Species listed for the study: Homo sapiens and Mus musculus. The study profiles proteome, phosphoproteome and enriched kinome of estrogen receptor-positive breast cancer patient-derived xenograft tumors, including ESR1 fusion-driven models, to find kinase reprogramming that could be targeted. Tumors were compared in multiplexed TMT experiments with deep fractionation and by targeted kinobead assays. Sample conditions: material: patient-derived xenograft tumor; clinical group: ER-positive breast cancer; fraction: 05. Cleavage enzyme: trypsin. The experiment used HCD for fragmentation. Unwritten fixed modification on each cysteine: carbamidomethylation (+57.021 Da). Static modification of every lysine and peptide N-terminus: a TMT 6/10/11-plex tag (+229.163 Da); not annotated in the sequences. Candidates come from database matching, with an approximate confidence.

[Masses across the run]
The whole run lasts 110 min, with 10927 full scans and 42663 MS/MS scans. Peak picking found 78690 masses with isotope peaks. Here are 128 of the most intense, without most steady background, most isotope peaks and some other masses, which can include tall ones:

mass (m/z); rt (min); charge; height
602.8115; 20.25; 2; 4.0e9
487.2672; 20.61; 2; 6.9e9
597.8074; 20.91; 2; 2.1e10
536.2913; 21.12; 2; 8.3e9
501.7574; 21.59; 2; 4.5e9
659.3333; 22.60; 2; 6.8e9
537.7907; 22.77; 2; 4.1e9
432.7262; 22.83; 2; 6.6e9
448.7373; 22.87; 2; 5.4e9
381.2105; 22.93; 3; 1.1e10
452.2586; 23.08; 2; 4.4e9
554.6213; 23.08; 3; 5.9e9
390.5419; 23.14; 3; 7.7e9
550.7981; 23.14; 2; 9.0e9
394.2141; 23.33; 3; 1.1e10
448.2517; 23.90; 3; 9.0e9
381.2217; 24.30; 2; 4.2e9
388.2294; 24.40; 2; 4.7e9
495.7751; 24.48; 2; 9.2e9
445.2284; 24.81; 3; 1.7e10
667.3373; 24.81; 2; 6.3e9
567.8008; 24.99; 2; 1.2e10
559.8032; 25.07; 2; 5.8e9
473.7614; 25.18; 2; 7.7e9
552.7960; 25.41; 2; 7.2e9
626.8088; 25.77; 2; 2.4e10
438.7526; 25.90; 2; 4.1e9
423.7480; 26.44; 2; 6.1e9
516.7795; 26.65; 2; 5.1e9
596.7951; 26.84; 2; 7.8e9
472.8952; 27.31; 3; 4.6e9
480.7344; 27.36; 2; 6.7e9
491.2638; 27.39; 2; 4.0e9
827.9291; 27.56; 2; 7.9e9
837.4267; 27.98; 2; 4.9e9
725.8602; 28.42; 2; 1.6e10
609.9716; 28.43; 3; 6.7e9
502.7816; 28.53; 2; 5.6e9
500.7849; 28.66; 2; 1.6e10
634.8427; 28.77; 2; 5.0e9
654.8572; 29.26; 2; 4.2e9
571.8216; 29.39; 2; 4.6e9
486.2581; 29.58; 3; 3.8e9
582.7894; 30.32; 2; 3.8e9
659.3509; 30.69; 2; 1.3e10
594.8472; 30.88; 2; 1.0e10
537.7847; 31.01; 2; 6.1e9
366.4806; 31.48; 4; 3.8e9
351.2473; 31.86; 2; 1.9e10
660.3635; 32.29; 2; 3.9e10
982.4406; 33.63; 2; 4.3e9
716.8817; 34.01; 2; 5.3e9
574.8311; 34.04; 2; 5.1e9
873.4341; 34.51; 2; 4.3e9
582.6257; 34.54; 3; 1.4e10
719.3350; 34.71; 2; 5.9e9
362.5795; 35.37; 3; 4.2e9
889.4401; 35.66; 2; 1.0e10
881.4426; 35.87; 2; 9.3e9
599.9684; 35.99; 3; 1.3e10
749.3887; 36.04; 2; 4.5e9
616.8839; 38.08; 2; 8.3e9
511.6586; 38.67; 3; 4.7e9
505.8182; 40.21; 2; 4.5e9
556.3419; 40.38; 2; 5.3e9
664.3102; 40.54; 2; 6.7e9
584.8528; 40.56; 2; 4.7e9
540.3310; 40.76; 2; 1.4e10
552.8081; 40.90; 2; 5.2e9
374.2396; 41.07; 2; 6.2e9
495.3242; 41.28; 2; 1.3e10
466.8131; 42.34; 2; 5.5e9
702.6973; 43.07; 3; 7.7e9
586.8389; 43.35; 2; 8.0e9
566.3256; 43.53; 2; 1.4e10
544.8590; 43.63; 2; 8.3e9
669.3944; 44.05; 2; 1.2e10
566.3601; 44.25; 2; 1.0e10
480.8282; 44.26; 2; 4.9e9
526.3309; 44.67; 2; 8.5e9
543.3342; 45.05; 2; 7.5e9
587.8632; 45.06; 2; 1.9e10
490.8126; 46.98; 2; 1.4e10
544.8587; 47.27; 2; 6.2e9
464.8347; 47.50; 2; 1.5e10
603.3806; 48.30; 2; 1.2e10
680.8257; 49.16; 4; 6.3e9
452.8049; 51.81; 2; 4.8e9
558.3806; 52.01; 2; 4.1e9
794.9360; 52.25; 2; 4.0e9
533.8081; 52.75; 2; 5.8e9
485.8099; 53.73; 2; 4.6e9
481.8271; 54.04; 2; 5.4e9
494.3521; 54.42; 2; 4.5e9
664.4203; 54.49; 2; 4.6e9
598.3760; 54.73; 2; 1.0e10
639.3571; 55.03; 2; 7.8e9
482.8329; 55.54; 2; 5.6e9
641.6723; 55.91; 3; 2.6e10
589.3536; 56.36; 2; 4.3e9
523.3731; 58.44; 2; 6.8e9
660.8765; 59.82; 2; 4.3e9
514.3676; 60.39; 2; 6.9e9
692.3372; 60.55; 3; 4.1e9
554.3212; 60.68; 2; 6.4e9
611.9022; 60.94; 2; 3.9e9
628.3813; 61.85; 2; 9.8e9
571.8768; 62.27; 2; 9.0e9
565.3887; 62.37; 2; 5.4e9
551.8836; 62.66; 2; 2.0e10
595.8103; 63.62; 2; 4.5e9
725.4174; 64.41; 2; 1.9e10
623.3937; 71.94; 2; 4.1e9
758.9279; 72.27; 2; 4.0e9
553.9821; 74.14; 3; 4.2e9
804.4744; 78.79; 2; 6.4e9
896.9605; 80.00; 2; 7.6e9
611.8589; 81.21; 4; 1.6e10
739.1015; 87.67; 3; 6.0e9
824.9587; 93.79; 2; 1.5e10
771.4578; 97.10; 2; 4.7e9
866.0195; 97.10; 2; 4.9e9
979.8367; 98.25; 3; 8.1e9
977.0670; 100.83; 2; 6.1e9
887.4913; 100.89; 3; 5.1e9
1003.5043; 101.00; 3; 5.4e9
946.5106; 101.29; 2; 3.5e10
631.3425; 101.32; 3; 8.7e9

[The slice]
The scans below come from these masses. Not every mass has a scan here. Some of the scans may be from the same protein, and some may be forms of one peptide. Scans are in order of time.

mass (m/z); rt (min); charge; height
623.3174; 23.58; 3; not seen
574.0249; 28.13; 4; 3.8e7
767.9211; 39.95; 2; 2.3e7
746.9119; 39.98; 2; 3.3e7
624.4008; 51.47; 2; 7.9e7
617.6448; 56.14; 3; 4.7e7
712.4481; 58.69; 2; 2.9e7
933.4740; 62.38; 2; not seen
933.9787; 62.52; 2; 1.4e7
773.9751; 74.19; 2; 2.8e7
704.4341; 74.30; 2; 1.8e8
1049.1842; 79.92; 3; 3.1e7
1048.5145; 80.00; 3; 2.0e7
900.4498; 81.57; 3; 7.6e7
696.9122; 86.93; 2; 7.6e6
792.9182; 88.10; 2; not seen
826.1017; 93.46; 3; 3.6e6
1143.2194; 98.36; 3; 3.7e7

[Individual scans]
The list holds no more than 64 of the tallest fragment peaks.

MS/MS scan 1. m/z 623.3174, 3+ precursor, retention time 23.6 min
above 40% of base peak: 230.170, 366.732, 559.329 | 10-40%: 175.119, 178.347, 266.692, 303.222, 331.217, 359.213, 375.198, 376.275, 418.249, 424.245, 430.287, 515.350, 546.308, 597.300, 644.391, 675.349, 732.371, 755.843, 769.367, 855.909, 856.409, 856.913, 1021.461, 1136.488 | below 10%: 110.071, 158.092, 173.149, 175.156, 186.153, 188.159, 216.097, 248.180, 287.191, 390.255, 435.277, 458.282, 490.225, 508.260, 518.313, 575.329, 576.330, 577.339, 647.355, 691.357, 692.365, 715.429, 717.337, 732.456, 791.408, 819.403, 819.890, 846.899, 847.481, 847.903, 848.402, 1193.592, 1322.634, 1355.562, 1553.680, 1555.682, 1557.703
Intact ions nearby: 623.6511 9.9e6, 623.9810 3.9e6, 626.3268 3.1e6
Peptide: TSQEGSSDDAERK
Conf.: confident, 99%
Other possibilities: none
From: Transcriptional regulator ATRX (ATRX, P46100)
Annotation: internal-SQ (216.097), tag ion (230.170), y2^2+ (266.692), a1 (303.222), b1 (331.217), y4^2+ (366.732), y1 (376.275), a2 (390.255), b2 (418.249), y5^2+ (424.245), y2-NH3 (515.350), a3 (518.313), b3 (546.308), y9^2+ (597.300), y3-NH3 (644.391), a4 (647.355), b4 (675.349), y4-NH3 (715.429), y11-NH3^2+ (717.337), b5 (732.371), y4 (732.456), y12^2+ (769.367), a6 (791.408), b6 (819.403), y5 (847.481), b8 (1021.461), b9 (1136.488), y9 (1193.592), y10 (1322.634)

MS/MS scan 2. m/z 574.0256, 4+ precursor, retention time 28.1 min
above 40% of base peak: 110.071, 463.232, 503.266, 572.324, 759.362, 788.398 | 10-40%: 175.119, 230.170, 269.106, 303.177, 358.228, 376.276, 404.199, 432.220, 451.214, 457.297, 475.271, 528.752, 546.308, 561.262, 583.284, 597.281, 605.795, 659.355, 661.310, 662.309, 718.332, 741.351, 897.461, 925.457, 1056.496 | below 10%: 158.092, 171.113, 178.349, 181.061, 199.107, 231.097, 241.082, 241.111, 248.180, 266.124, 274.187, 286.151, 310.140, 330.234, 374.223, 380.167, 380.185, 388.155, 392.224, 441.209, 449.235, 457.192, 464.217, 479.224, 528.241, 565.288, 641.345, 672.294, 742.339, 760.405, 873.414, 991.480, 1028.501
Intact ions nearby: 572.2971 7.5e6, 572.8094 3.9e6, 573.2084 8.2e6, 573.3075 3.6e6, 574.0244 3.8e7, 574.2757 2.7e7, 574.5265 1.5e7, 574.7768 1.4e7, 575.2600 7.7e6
Peptide: QVDSEHMHQNVPTEEQR
Conf.: confident, 99%
Other possibilities: none
From: Transcriptional regulator ATRX (ATRX, P46100)
Annotation: imm H (110.071), y1-NH3 (158.092), internal-PT-CO (171.113), y1 (175.119), internal-PT (199.107), tag ion (230.170), internal-TE (231.097), internal-HM-CO (241.111), internal-HQ (266.124), internal-HM (269.106), y2-NH3 (286.151), y2 (303.177), a1 (330.234), b1 (358.228), internal-HQN (380.167), y6^2+ (380.185), y3 (432.220), b9^3+ (441.209), internal-PTEE (457.192), b2 (457.297), b6^2+ (463.232), b10^3+ (479.224), b7^2+ (528.752), y4 (561.262), b3 (572.324), b8^2+ (597.281), b4-H2O (641.345), b4 (659.355), b9^2+ (661.310), y5 (662.309), b10^2+ (718.332), y6-H2O (741.351), y6-NH3 (742.339), y6 (759.362), a5 (760.405), b5 (788.398), a6 (897.461), b6 (925.457), a7 (1028.501), b7 (1056.496)

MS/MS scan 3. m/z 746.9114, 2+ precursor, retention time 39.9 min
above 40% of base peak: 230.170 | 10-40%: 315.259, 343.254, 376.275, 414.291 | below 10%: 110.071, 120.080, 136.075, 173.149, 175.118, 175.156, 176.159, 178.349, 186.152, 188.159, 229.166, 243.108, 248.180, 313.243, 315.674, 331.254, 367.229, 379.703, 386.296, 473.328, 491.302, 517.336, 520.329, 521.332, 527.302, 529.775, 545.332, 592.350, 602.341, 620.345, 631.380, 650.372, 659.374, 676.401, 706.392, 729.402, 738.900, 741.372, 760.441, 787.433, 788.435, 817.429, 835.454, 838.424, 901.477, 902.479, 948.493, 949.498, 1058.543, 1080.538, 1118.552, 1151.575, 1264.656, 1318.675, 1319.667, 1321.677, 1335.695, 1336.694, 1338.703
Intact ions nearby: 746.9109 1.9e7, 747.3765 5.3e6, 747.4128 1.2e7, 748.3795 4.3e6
Peptide: LAMNQNTDK
Conf.: confident, 99%
Other possibilities: none
From: Transcriptional regulator ATRX (ATRX, P46100)
Annotation: tag ion (230.170), a1 (315.259), b1 (343.254), y1 (376.275), a2 (386.296), b2 (414.291), y2 (491.302), a3 (517.336), b3 (545.332), y3 (592.350), a4 (631.380), b4 (659.374), y4 (706.392), b5 (787.433), y5-NH3 (817.429), b6 (901.477), y6 (948.493)

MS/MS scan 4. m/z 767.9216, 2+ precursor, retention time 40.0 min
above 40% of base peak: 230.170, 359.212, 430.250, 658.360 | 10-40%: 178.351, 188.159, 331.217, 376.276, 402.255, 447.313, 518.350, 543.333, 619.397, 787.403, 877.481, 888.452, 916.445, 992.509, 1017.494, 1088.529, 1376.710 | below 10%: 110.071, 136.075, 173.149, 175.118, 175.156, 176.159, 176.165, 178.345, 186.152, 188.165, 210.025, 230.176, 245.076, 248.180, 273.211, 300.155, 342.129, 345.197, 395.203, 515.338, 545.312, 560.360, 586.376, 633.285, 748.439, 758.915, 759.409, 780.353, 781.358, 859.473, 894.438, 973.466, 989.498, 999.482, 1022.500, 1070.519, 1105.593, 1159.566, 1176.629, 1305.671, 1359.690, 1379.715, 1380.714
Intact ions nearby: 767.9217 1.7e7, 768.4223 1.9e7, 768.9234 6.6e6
Peptide: EALDEETAAK
Conf.: confident, 99%
Other possibilities: none
From: Rab GTPase-binding effector protein 2 (Rabep2, Q91WG2, Mus musculus)
Annotation: tag ion (230.170), internal-DE (245.076), internal-ALD (300.155), a1 (331.217), b1 (359.212), y1 (376.276), a2 (402.255), b2 (430.250), y2 (447.313), a3 (515.338), y3 (518.350), b3 (543.333), y4 (619.397), b4 (658.360), y5 (748.439), parent-H2O^2+ (758.915), parent-NH3^2+ (759.409), b5 (787.403), y6-H2O (859.473), y6 (877.481), a6 (888.452), b6 (916.445), a7 (989.498), y7 (992.509), b7-H2O (999.482), b7 (1017.494), b8-H2O (1070.519), b8 (1088.529), y8 (1105.593), b9 (1159.566), y9 (1176.629)

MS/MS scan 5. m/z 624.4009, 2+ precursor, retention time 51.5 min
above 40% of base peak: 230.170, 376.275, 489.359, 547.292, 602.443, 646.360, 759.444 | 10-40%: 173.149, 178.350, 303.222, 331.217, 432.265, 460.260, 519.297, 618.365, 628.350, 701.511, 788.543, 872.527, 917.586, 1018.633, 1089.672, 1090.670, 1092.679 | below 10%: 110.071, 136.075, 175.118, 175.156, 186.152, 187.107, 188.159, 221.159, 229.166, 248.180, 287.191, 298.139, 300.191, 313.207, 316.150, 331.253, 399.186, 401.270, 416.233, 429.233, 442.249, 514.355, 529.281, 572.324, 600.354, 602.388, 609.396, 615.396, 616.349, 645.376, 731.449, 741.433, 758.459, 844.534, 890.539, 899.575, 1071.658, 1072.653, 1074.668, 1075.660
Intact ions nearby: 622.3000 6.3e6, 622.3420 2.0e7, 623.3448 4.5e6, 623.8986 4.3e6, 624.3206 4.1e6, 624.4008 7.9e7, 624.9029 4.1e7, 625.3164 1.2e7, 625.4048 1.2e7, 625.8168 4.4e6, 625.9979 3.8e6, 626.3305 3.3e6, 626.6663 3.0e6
Peptide: TESVLIK
Conf.: confident, 99%
Other possibilities: none
From: Symplekin (SYMPK, Q92797)
Annotation: internal-SV (187.107), tag ion (230.170), internal-ESV-H2O (298.139), internal-SVL (300.191), a1 (303.222), internal-ESV (316.150), b1 (331.217), y1 (376.275), internal-ESVL (429.233), a2 (432.265), b2-H2O (442.249), b2 (460.260), y2 (489.359), a3 (519.297), b3-H2O (529.281), b3 (547.292), y3 (602.443), parent-H2O^2+ (615.396), a4 (618.365), b4-H2O (628.350), b4 (646.360), y4 (701.511), a5 (731.449), b5-H2O (741.433), b5 (759.444), y5 (788.543), a6 (844.534), b6 (872.527), y6-H2O (899.575), y6 (917.586)

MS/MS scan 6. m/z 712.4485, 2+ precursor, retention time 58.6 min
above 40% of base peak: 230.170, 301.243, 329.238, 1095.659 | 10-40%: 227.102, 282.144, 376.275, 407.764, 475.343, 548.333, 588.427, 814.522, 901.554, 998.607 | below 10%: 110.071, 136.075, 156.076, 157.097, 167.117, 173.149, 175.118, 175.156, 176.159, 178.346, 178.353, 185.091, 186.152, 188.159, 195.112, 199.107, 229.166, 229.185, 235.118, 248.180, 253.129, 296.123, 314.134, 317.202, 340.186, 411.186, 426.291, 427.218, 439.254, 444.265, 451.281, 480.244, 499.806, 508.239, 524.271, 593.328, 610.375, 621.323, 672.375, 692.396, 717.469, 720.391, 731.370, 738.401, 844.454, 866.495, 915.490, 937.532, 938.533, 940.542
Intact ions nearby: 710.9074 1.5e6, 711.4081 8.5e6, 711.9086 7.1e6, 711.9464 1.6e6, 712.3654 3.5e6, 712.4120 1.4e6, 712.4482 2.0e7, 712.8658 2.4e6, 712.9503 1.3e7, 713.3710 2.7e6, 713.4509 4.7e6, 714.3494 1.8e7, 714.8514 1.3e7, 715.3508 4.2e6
Peptide: VPPSPELVK
Conf.: confident, 99%
Other possibilities: none
From: Symplekin (SYMPK, Q92797)
Annotation: internal-PS-CO (157.097), internal-PP-CO (167.117), internal-PS (185.091), internal-PP (195.112), internal-PE-CO (199.107), internal-PE (227.102), tag ion (230.170), internal-PPS (282.144), internal-SPE-H2O (296.123), a1 (301.243), internal-SPE (314.134), b1 (329.238), internal-PEL (340.186), y1 (376.275), y5^2+ (407.764), internal-PSPE (411.186), b2 (426.291), internal-SPEL (427.218), internal-PELV (439.254), y6^2+ (451.281), y2 (475.343), y7^2+ (499.806), internal-PPSPE (508.239), internal-PSPEL (524.271), y8^2+ (548.333), y3 (588.427), b4 (610.375), internal-PPSPEL (621.323), y4 (717.469), y5 (814.522), y6 (901.554), y7 (998.607), y8 (1095.659)

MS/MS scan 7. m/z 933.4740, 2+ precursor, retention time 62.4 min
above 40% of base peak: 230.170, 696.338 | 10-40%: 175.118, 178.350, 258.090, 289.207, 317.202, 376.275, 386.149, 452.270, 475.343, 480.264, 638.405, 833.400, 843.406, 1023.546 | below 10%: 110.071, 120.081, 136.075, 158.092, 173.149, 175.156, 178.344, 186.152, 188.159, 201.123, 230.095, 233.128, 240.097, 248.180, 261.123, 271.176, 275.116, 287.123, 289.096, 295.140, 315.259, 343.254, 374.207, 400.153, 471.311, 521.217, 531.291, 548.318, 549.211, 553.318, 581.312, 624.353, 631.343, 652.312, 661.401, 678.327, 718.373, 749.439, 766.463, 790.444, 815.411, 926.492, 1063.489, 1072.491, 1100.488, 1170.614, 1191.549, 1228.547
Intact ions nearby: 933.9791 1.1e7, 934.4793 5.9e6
Peptide: SYTDFPCQYVK
Conf.: confident, 99%
Other possibilities: none
From: Protein phosphatase 1 regulatory subunit 3B (PPP1R3B, Q86XI6)
Annotation: imm F (120.081), imm Y (136.075), internal-PC-CO (230.095), tag ion (230.170), internal-PC (258.090), internal-CQ (289.096), a1 (289.207), b1 (317.202), y1 (376.275), internal-PCQ (386.149), a2 (452.270), y2 (475.343), b2 (480.264), internal-PCQY (549.211), a3 (553.318), b3 (581.312), y3 (638.405), b4-H2O (678.327), b4 (696.338), y4-NH3 (749.439), y4 (766.463), a5 (815.411), b5 (843.406), y5 (926.492), y6 (1023.546), a7 (1072.491), b7 (1100.488), y7 (1170.614), b8 (1228.547)

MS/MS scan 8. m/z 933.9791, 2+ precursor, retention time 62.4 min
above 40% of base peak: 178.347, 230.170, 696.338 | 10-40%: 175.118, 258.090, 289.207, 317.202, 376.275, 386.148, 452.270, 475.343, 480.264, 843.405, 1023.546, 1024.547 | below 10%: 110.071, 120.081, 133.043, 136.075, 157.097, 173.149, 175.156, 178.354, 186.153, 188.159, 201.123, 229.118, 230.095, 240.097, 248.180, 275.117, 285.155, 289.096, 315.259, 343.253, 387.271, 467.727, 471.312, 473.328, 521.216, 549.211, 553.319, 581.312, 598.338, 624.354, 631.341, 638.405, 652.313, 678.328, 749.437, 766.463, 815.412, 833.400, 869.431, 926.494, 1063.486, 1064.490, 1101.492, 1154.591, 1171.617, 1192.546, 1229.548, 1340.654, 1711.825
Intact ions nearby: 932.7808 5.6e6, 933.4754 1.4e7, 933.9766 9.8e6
Peptide: SYTDFPCQYVK at M+1
Conf.: confident, 99%
Other possibilities: none
From: Protein phosphatase 1 regulatory subunit 3B (PPP1R3B, Q86XI6)
Annotation: imm F (120.081), imm C(cam) (133.043), imm Y (136.075), internal-PC-CO (230.095), tag ion (230.170), internal-PC (258.090), internal-CQ (289.096), a1 (289.207), b1 (317.202), y1 (376.275), internal-PCQ (386.148), a2 (452.270), y2 (475.343), b2 (480.264), internal-PCQY (549.211), a3 (553.319), b3 (581.312), y3 (638.405), b4-H2O (678.328), b4 (696.338), y4-NH3 (749.437), y4 (766.463), a5 (815.412), b5 (843.405), y5 (926.494), y6 (1023.546), y6 isotope (1024.547)

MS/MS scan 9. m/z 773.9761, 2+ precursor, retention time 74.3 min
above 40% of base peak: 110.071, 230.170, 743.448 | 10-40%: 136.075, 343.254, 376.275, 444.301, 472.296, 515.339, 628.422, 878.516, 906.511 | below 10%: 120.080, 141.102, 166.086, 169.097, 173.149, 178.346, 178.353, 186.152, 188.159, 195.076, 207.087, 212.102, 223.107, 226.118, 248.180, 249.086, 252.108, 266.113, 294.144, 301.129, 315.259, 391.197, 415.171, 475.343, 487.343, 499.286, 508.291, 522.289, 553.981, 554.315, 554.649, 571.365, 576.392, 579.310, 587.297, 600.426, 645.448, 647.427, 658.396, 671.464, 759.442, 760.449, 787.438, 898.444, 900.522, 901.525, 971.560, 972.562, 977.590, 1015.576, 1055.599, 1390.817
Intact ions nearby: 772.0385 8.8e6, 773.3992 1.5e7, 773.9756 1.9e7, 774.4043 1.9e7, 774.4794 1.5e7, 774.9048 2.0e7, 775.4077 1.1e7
Peptide: LEVSELATVK
Conf.: confident, 99%
Other possibilities: none
From: Transcriptional regulator ATRX (ATRX, P46100)
Annotation: tag ion (230.170), a1 (315.259), b1 (343.254), y1 (376.275), a2 (444.301), b2 (472.296), y2 (475.343), b3 (571.365), y3 (576.392), y4 (647.427), b4 (658.396), a5 (759.442), b5 (787.438), b6 (900.522), b7 (971.560)

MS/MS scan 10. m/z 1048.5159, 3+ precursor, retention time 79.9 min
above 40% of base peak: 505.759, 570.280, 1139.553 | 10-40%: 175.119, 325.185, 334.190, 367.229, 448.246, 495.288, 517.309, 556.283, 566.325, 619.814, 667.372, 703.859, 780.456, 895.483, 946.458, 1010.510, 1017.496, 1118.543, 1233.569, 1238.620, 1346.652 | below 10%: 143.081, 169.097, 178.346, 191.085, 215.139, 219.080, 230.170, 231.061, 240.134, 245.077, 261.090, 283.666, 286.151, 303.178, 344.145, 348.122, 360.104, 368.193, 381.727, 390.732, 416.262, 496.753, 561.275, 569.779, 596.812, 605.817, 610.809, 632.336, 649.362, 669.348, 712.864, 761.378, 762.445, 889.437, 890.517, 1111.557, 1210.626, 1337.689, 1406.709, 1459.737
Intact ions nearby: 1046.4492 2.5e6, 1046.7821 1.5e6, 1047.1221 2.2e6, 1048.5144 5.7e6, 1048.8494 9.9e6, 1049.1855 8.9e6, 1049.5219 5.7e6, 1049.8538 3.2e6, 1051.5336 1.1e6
Peptide: HQATIDDEVVSMEILDTAGQEDTIQR
Conf.: confident, 99%
Other possibilities: none
From: Ras-related and estrogen-regulated growth inhibitor (RERG, Q96A58)
Annotation: y1 (175.119), internal-SM-CO (191.085), internal-TI (215.139), internal-SM (219.080), tag ion (230.170), internal-DD (231.061), internal-DE (245.077), internal-ME (261.090), b3^2+ (283.666), y2-NH3 (286.151), y2 (303.178), b4-H2O^2+ (325.185), b4^2+ (334.190), internal-IDD (344.145), internal-SME (348.122), internal-DDE (360.104), b1 (367.229), b5-H2O^2+ (381.727), b5^2+ (390.732), y3 (416.262), b6^2+ (448.246), b2 (495.288), b7-H2O^2+ (496.753), b7^2+ (505.759), y4 (517.309), b8-H2O^2+ (561.275), b3 (566.325), b8^2+ (570.280), b9-H2O^2+ (610.809), b9^2+ (619.814), y5 (632.336), b4-H2O (649.362), b4 (667.372), b10^2+ (669.348), b11-H2O^2+ (703.859), b11^2+ (712.864), y6 (761.378), b5-H2O (762.445), b5 (780.456), y7 (889.437), b6 (895.483), y8 (946.458), b7 (1010.510), y9 (1017.496), a8 (1111.557), y10 (1118.543), b8 (1139.553), a9 (1210.626), y11 (1233.569), b9 (1238.620), b10 (1337.689), y12 (1346.652), b11-H2O (1406.709), y13 (1459.737)

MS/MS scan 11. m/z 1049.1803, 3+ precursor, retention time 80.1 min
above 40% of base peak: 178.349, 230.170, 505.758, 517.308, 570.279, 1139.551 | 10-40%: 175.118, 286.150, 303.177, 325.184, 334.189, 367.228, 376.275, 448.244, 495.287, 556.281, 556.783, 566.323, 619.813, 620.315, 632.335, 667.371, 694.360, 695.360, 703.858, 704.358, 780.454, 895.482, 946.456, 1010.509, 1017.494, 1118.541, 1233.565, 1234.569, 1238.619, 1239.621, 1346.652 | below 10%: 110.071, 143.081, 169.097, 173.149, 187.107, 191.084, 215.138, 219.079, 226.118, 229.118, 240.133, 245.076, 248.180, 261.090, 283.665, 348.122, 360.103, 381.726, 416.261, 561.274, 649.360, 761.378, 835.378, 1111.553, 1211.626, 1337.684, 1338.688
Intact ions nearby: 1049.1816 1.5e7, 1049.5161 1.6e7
Peptide: HQATIDDEVVSMEILDTAGQEDTIQR at M+2
Conf.: confident, 99%
Other possibilities: none
From: Ras-related and estrogen-regulated growth inhibitor (RERG, Q96A58)
Annotation: imm H (110.071), internal-VS-H2O (169.097), y1 (175.118), internal-VS (187.107), internal-SM-CO (191.084), internal-TI (215.138), internal-SM (219.079), internal-ID (229.118), tag ion (230.170), internal-DE (245.076), internal-ME (261.090), b3^2+ (283.665), y2-NH3 (286.150), y2 (303.177), b4-H2O^2+ (325.184), b4^2+ (334.189), internal-SME (348.122), internal-DDE (360.103), b1 (367.228), b5-H2O^2+ (381.726), y3 (416.261), b6^2+ (448.244), b2 (495.287), b7^2+ (505.758), y4 (517.308), b8-H2O^2+ (561.274), b3 (566.323), b8^2+ (570.279), b9^2+ (619.813), b9^2+ isotope (620.315), y5 (632.335), b4-H2O (649.360), b4 (667.371), b11-H2O^2+ (703.858), b11-H2O^2+ isotope (704.358), y6 (761.378), b5 (780.454), b6 (895.482), y8 (946.456), b7 (1010.509), y9 (1017.494), a8 (1111.553), y10 (1118.541), b8 (1139.551), y11 (1233.565), y11 isotope (1234.569), b9 (1238.619), b9 isotope (1239.621), b10 (1337.684), b10 isotope (1338.688), y12 (1346.652)

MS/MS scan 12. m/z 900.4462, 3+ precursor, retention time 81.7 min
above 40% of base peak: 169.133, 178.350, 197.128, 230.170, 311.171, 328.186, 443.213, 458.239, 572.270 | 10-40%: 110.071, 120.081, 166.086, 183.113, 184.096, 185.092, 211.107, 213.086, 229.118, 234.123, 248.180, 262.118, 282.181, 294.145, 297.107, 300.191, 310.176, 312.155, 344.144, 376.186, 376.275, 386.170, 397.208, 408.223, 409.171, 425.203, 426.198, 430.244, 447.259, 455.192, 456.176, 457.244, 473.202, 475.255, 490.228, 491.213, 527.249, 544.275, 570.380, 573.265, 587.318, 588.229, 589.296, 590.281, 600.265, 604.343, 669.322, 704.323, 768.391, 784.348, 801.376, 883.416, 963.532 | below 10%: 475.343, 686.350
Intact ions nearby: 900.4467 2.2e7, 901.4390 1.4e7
Peptide: unidentified

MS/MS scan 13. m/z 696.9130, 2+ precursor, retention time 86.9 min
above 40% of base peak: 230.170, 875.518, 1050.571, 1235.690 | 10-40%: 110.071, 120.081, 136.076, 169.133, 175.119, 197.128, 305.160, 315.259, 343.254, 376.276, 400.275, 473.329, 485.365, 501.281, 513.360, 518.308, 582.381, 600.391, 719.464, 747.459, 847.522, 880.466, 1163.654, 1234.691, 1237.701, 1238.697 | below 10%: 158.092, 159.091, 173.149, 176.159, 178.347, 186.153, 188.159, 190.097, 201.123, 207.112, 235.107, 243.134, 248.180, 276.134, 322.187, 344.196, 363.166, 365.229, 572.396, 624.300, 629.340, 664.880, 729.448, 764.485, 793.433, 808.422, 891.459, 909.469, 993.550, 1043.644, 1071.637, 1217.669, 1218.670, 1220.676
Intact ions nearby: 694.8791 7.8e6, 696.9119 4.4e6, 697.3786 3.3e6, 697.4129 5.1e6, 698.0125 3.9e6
Peptide: LGISFQPVFR
Conf.: confident, 99%
Other possibilities: none
From: Kinetochore-associated protein 1 (KNTC1, P50748)
Annotation: imm F (120.081), y1-NH3 (158.092), internal-PV-CO (169.133), y1 (175.119), internal-PV (197.128), internal-IS (201.123), internal-SF-CO (207.112), tag ion (230.170), internal-SF (235.107), internal-FQ (276.134), y2-NH3 (305.160), a1 (315.259), y2 (322.187), b1 (343.254), internal-PVF (344.196), internal-SFQ (363.166), b2 (400.275), a3 (485.365), y4-NH3 (501.281), b3 (513.360), y4 (518.308), a4 (572.396), b4-H2O (582.381), b4 (600.391), y5-NH3 (629.340), a5 (719.464), b5-H2O (729.448), b5 (747.459), y6 (793.433), a6 (847.522), b6 (875.518), y7 (880.466), y8 (993.550), a8 (1043.644), y9 (1050.571), b8 (1071.637)

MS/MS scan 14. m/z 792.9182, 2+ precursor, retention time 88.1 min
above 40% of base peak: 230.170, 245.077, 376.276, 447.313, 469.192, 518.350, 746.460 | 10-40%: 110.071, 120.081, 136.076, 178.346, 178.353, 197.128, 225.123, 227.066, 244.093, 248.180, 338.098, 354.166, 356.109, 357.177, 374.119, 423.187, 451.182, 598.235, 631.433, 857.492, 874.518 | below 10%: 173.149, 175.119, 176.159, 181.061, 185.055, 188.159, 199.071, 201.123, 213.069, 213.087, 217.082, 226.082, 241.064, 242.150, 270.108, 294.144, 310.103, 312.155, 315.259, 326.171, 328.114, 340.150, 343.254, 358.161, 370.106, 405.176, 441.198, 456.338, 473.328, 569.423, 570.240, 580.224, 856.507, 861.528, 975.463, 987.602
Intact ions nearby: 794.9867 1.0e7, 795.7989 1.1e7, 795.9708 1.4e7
Peptide: no reliable match

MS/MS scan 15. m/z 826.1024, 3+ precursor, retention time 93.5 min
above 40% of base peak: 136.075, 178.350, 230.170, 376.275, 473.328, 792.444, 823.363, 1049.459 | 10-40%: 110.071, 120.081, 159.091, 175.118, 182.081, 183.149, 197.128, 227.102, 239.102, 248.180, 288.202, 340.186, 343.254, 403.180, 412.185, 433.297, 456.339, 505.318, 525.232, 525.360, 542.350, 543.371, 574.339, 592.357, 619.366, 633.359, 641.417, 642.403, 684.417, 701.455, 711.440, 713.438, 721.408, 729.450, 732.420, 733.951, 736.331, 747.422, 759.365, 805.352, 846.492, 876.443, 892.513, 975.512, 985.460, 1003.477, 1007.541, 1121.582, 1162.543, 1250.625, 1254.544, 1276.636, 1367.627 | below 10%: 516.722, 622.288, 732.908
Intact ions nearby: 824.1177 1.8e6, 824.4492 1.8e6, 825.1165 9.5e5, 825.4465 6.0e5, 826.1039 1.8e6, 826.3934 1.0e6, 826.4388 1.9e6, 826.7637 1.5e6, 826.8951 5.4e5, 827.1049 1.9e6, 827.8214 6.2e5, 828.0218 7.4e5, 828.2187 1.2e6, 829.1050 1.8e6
Peptide: GMGM[Oxidation]NSPELLLLVENCPK
Conf.: possible, 55%
Other possibilities: GM[Oxidation]GMNSPELLLLVENCPK (possible, 45%)
From: Symplekin (SYMPK, Q92797)
Annotation for the first candidate: tag ion (230.170), internal-PEL (340.186), y1 (376.275), y2 (473.328), b4 (622.288), y3 (633.359), b5 (736.331), b6-CH4SO (759.365), b6-H2O (805.352), b6 (823.363), y5 (876.443), y6 (975.512), b8-CH4SO (985.460), b8 (1049.459), b9 (1162.543)

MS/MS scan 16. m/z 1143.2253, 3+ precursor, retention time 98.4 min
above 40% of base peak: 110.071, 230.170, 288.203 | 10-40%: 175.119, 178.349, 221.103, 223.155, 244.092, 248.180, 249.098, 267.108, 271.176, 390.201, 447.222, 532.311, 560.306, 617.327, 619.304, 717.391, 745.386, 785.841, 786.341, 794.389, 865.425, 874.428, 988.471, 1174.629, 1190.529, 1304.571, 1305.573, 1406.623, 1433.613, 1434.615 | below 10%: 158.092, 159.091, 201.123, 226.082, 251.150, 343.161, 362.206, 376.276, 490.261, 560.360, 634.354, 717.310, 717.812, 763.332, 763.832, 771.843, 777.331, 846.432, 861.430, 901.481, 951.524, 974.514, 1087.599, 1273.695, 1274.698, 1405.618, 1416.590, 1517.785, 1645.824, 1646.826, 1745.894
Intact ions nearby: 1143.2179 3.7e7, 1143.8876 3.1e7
Peptide: CGLGQENSDNEHLVENEVSLLLEESDLR
Conf.: probable, 90%
Other possibilities: none
From: Transcriptional regulator ATRX (ATRX, P46100)
Annotation: imm H (110.071), y1-NH3 (158.092), y1 (175.119), internal-SL (201.123), internal-HL-CO (223.155), internal-EN-H2O (226.082), tag ion (230.170), internal-EN (244.092), internal-EH-H2O (249.098), internal-HL (251.150), internal-EH (267.108), y2-NH3 (271.176), y2 (288.203), internal-VEN (343.161), a1 (362.206), b1 (390.201), b2 (447.222), y4 (490.261), a3 (532.311), b3 (560.306), b4 (617.327), y5 (619.304), a5 (717.391), b5 (745.386), b12-NH3^2+ (777.331), b12^2+ (785.841), b12^2+ isotope (786.341), a6 (846.432), y7 (861.430), b6 (874.428), y8 (974.514), b7 (988.471), y9 (1087.599), y10 (1174.629), b9 (1190.529), y11 (1273.695), y11 isotope (1274.698), b10 (1304.571), b10 isotope (1305.573), a11 (1405.618), a11 isotope (1406.623), b11-NH3 (1416.590), b11 (1433.613), b11 isotope (1434.615), y14 (1645.824), y14 isotope (1646.826)

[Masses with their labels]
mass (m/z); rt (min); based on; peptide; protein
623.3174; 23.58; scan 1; TSQEGSSDDAERK; ATRX
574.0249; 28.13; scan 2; QVDSEHMHQNVPTEEQR; ATRX
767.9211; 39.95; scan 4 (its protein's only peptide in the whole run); EALDEETAAK; Rabep2 (rests on one peptide)
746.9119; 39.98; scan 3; LAMNQNTDK; ATRX
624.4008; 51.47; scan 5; TESVLIK; SYMPK
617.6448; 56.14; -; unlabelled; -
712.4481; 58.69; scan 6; VPPSPELVK; SYMPK
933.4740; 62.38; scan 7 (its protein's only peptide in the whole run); SYTDFPCQYVK; PPP1R3B (rests on one peptide)
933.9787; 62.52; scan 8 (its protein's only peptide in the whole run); SYTDFPCQYVK at M+1; PPP1R3B (rests on one peptide)
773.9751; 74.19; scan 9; LEVSELATVK; ATRX
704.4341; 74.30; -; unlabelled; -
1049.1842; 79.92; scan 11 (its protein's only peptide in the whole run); HQATIDDEVVSMEILDTAGQEDTIQR at M+2; RERG (rests on one peptide)
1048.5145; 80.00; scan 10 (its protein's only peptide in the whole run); HQATIDDEVVSMEILDTAGQEDTIQR; RERG (rests on one peptide)
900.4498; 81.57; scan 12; unlabelled; -
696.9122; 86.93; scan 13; LGISFQPVFR; KNTC1
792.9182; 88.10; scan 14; unlabelled; -
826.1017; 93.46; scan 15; GMGM[Oxidation]NSPELLLLVENCPK (site uncertain); SYMPK
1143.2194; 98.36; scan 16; CGLGQENSDNEHLVENEVSLLLEESDLR; ATRX

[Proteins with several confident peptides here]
- Scans 1, 2, 3, 9 and 16: 5 peptides of Transcriptional regulator ATRX (ATRX, P46100). These scans cover residues 38-46, 468-484, 627-654, 870-882 and 1651-1660 of its 2492 residues.
- Scans 5, 6 and 15: 3 peptides of Symplekin (SYMPK, Q92797). These scans cover residues 484-490, 833-850 and 867-875 of its 1274 residues.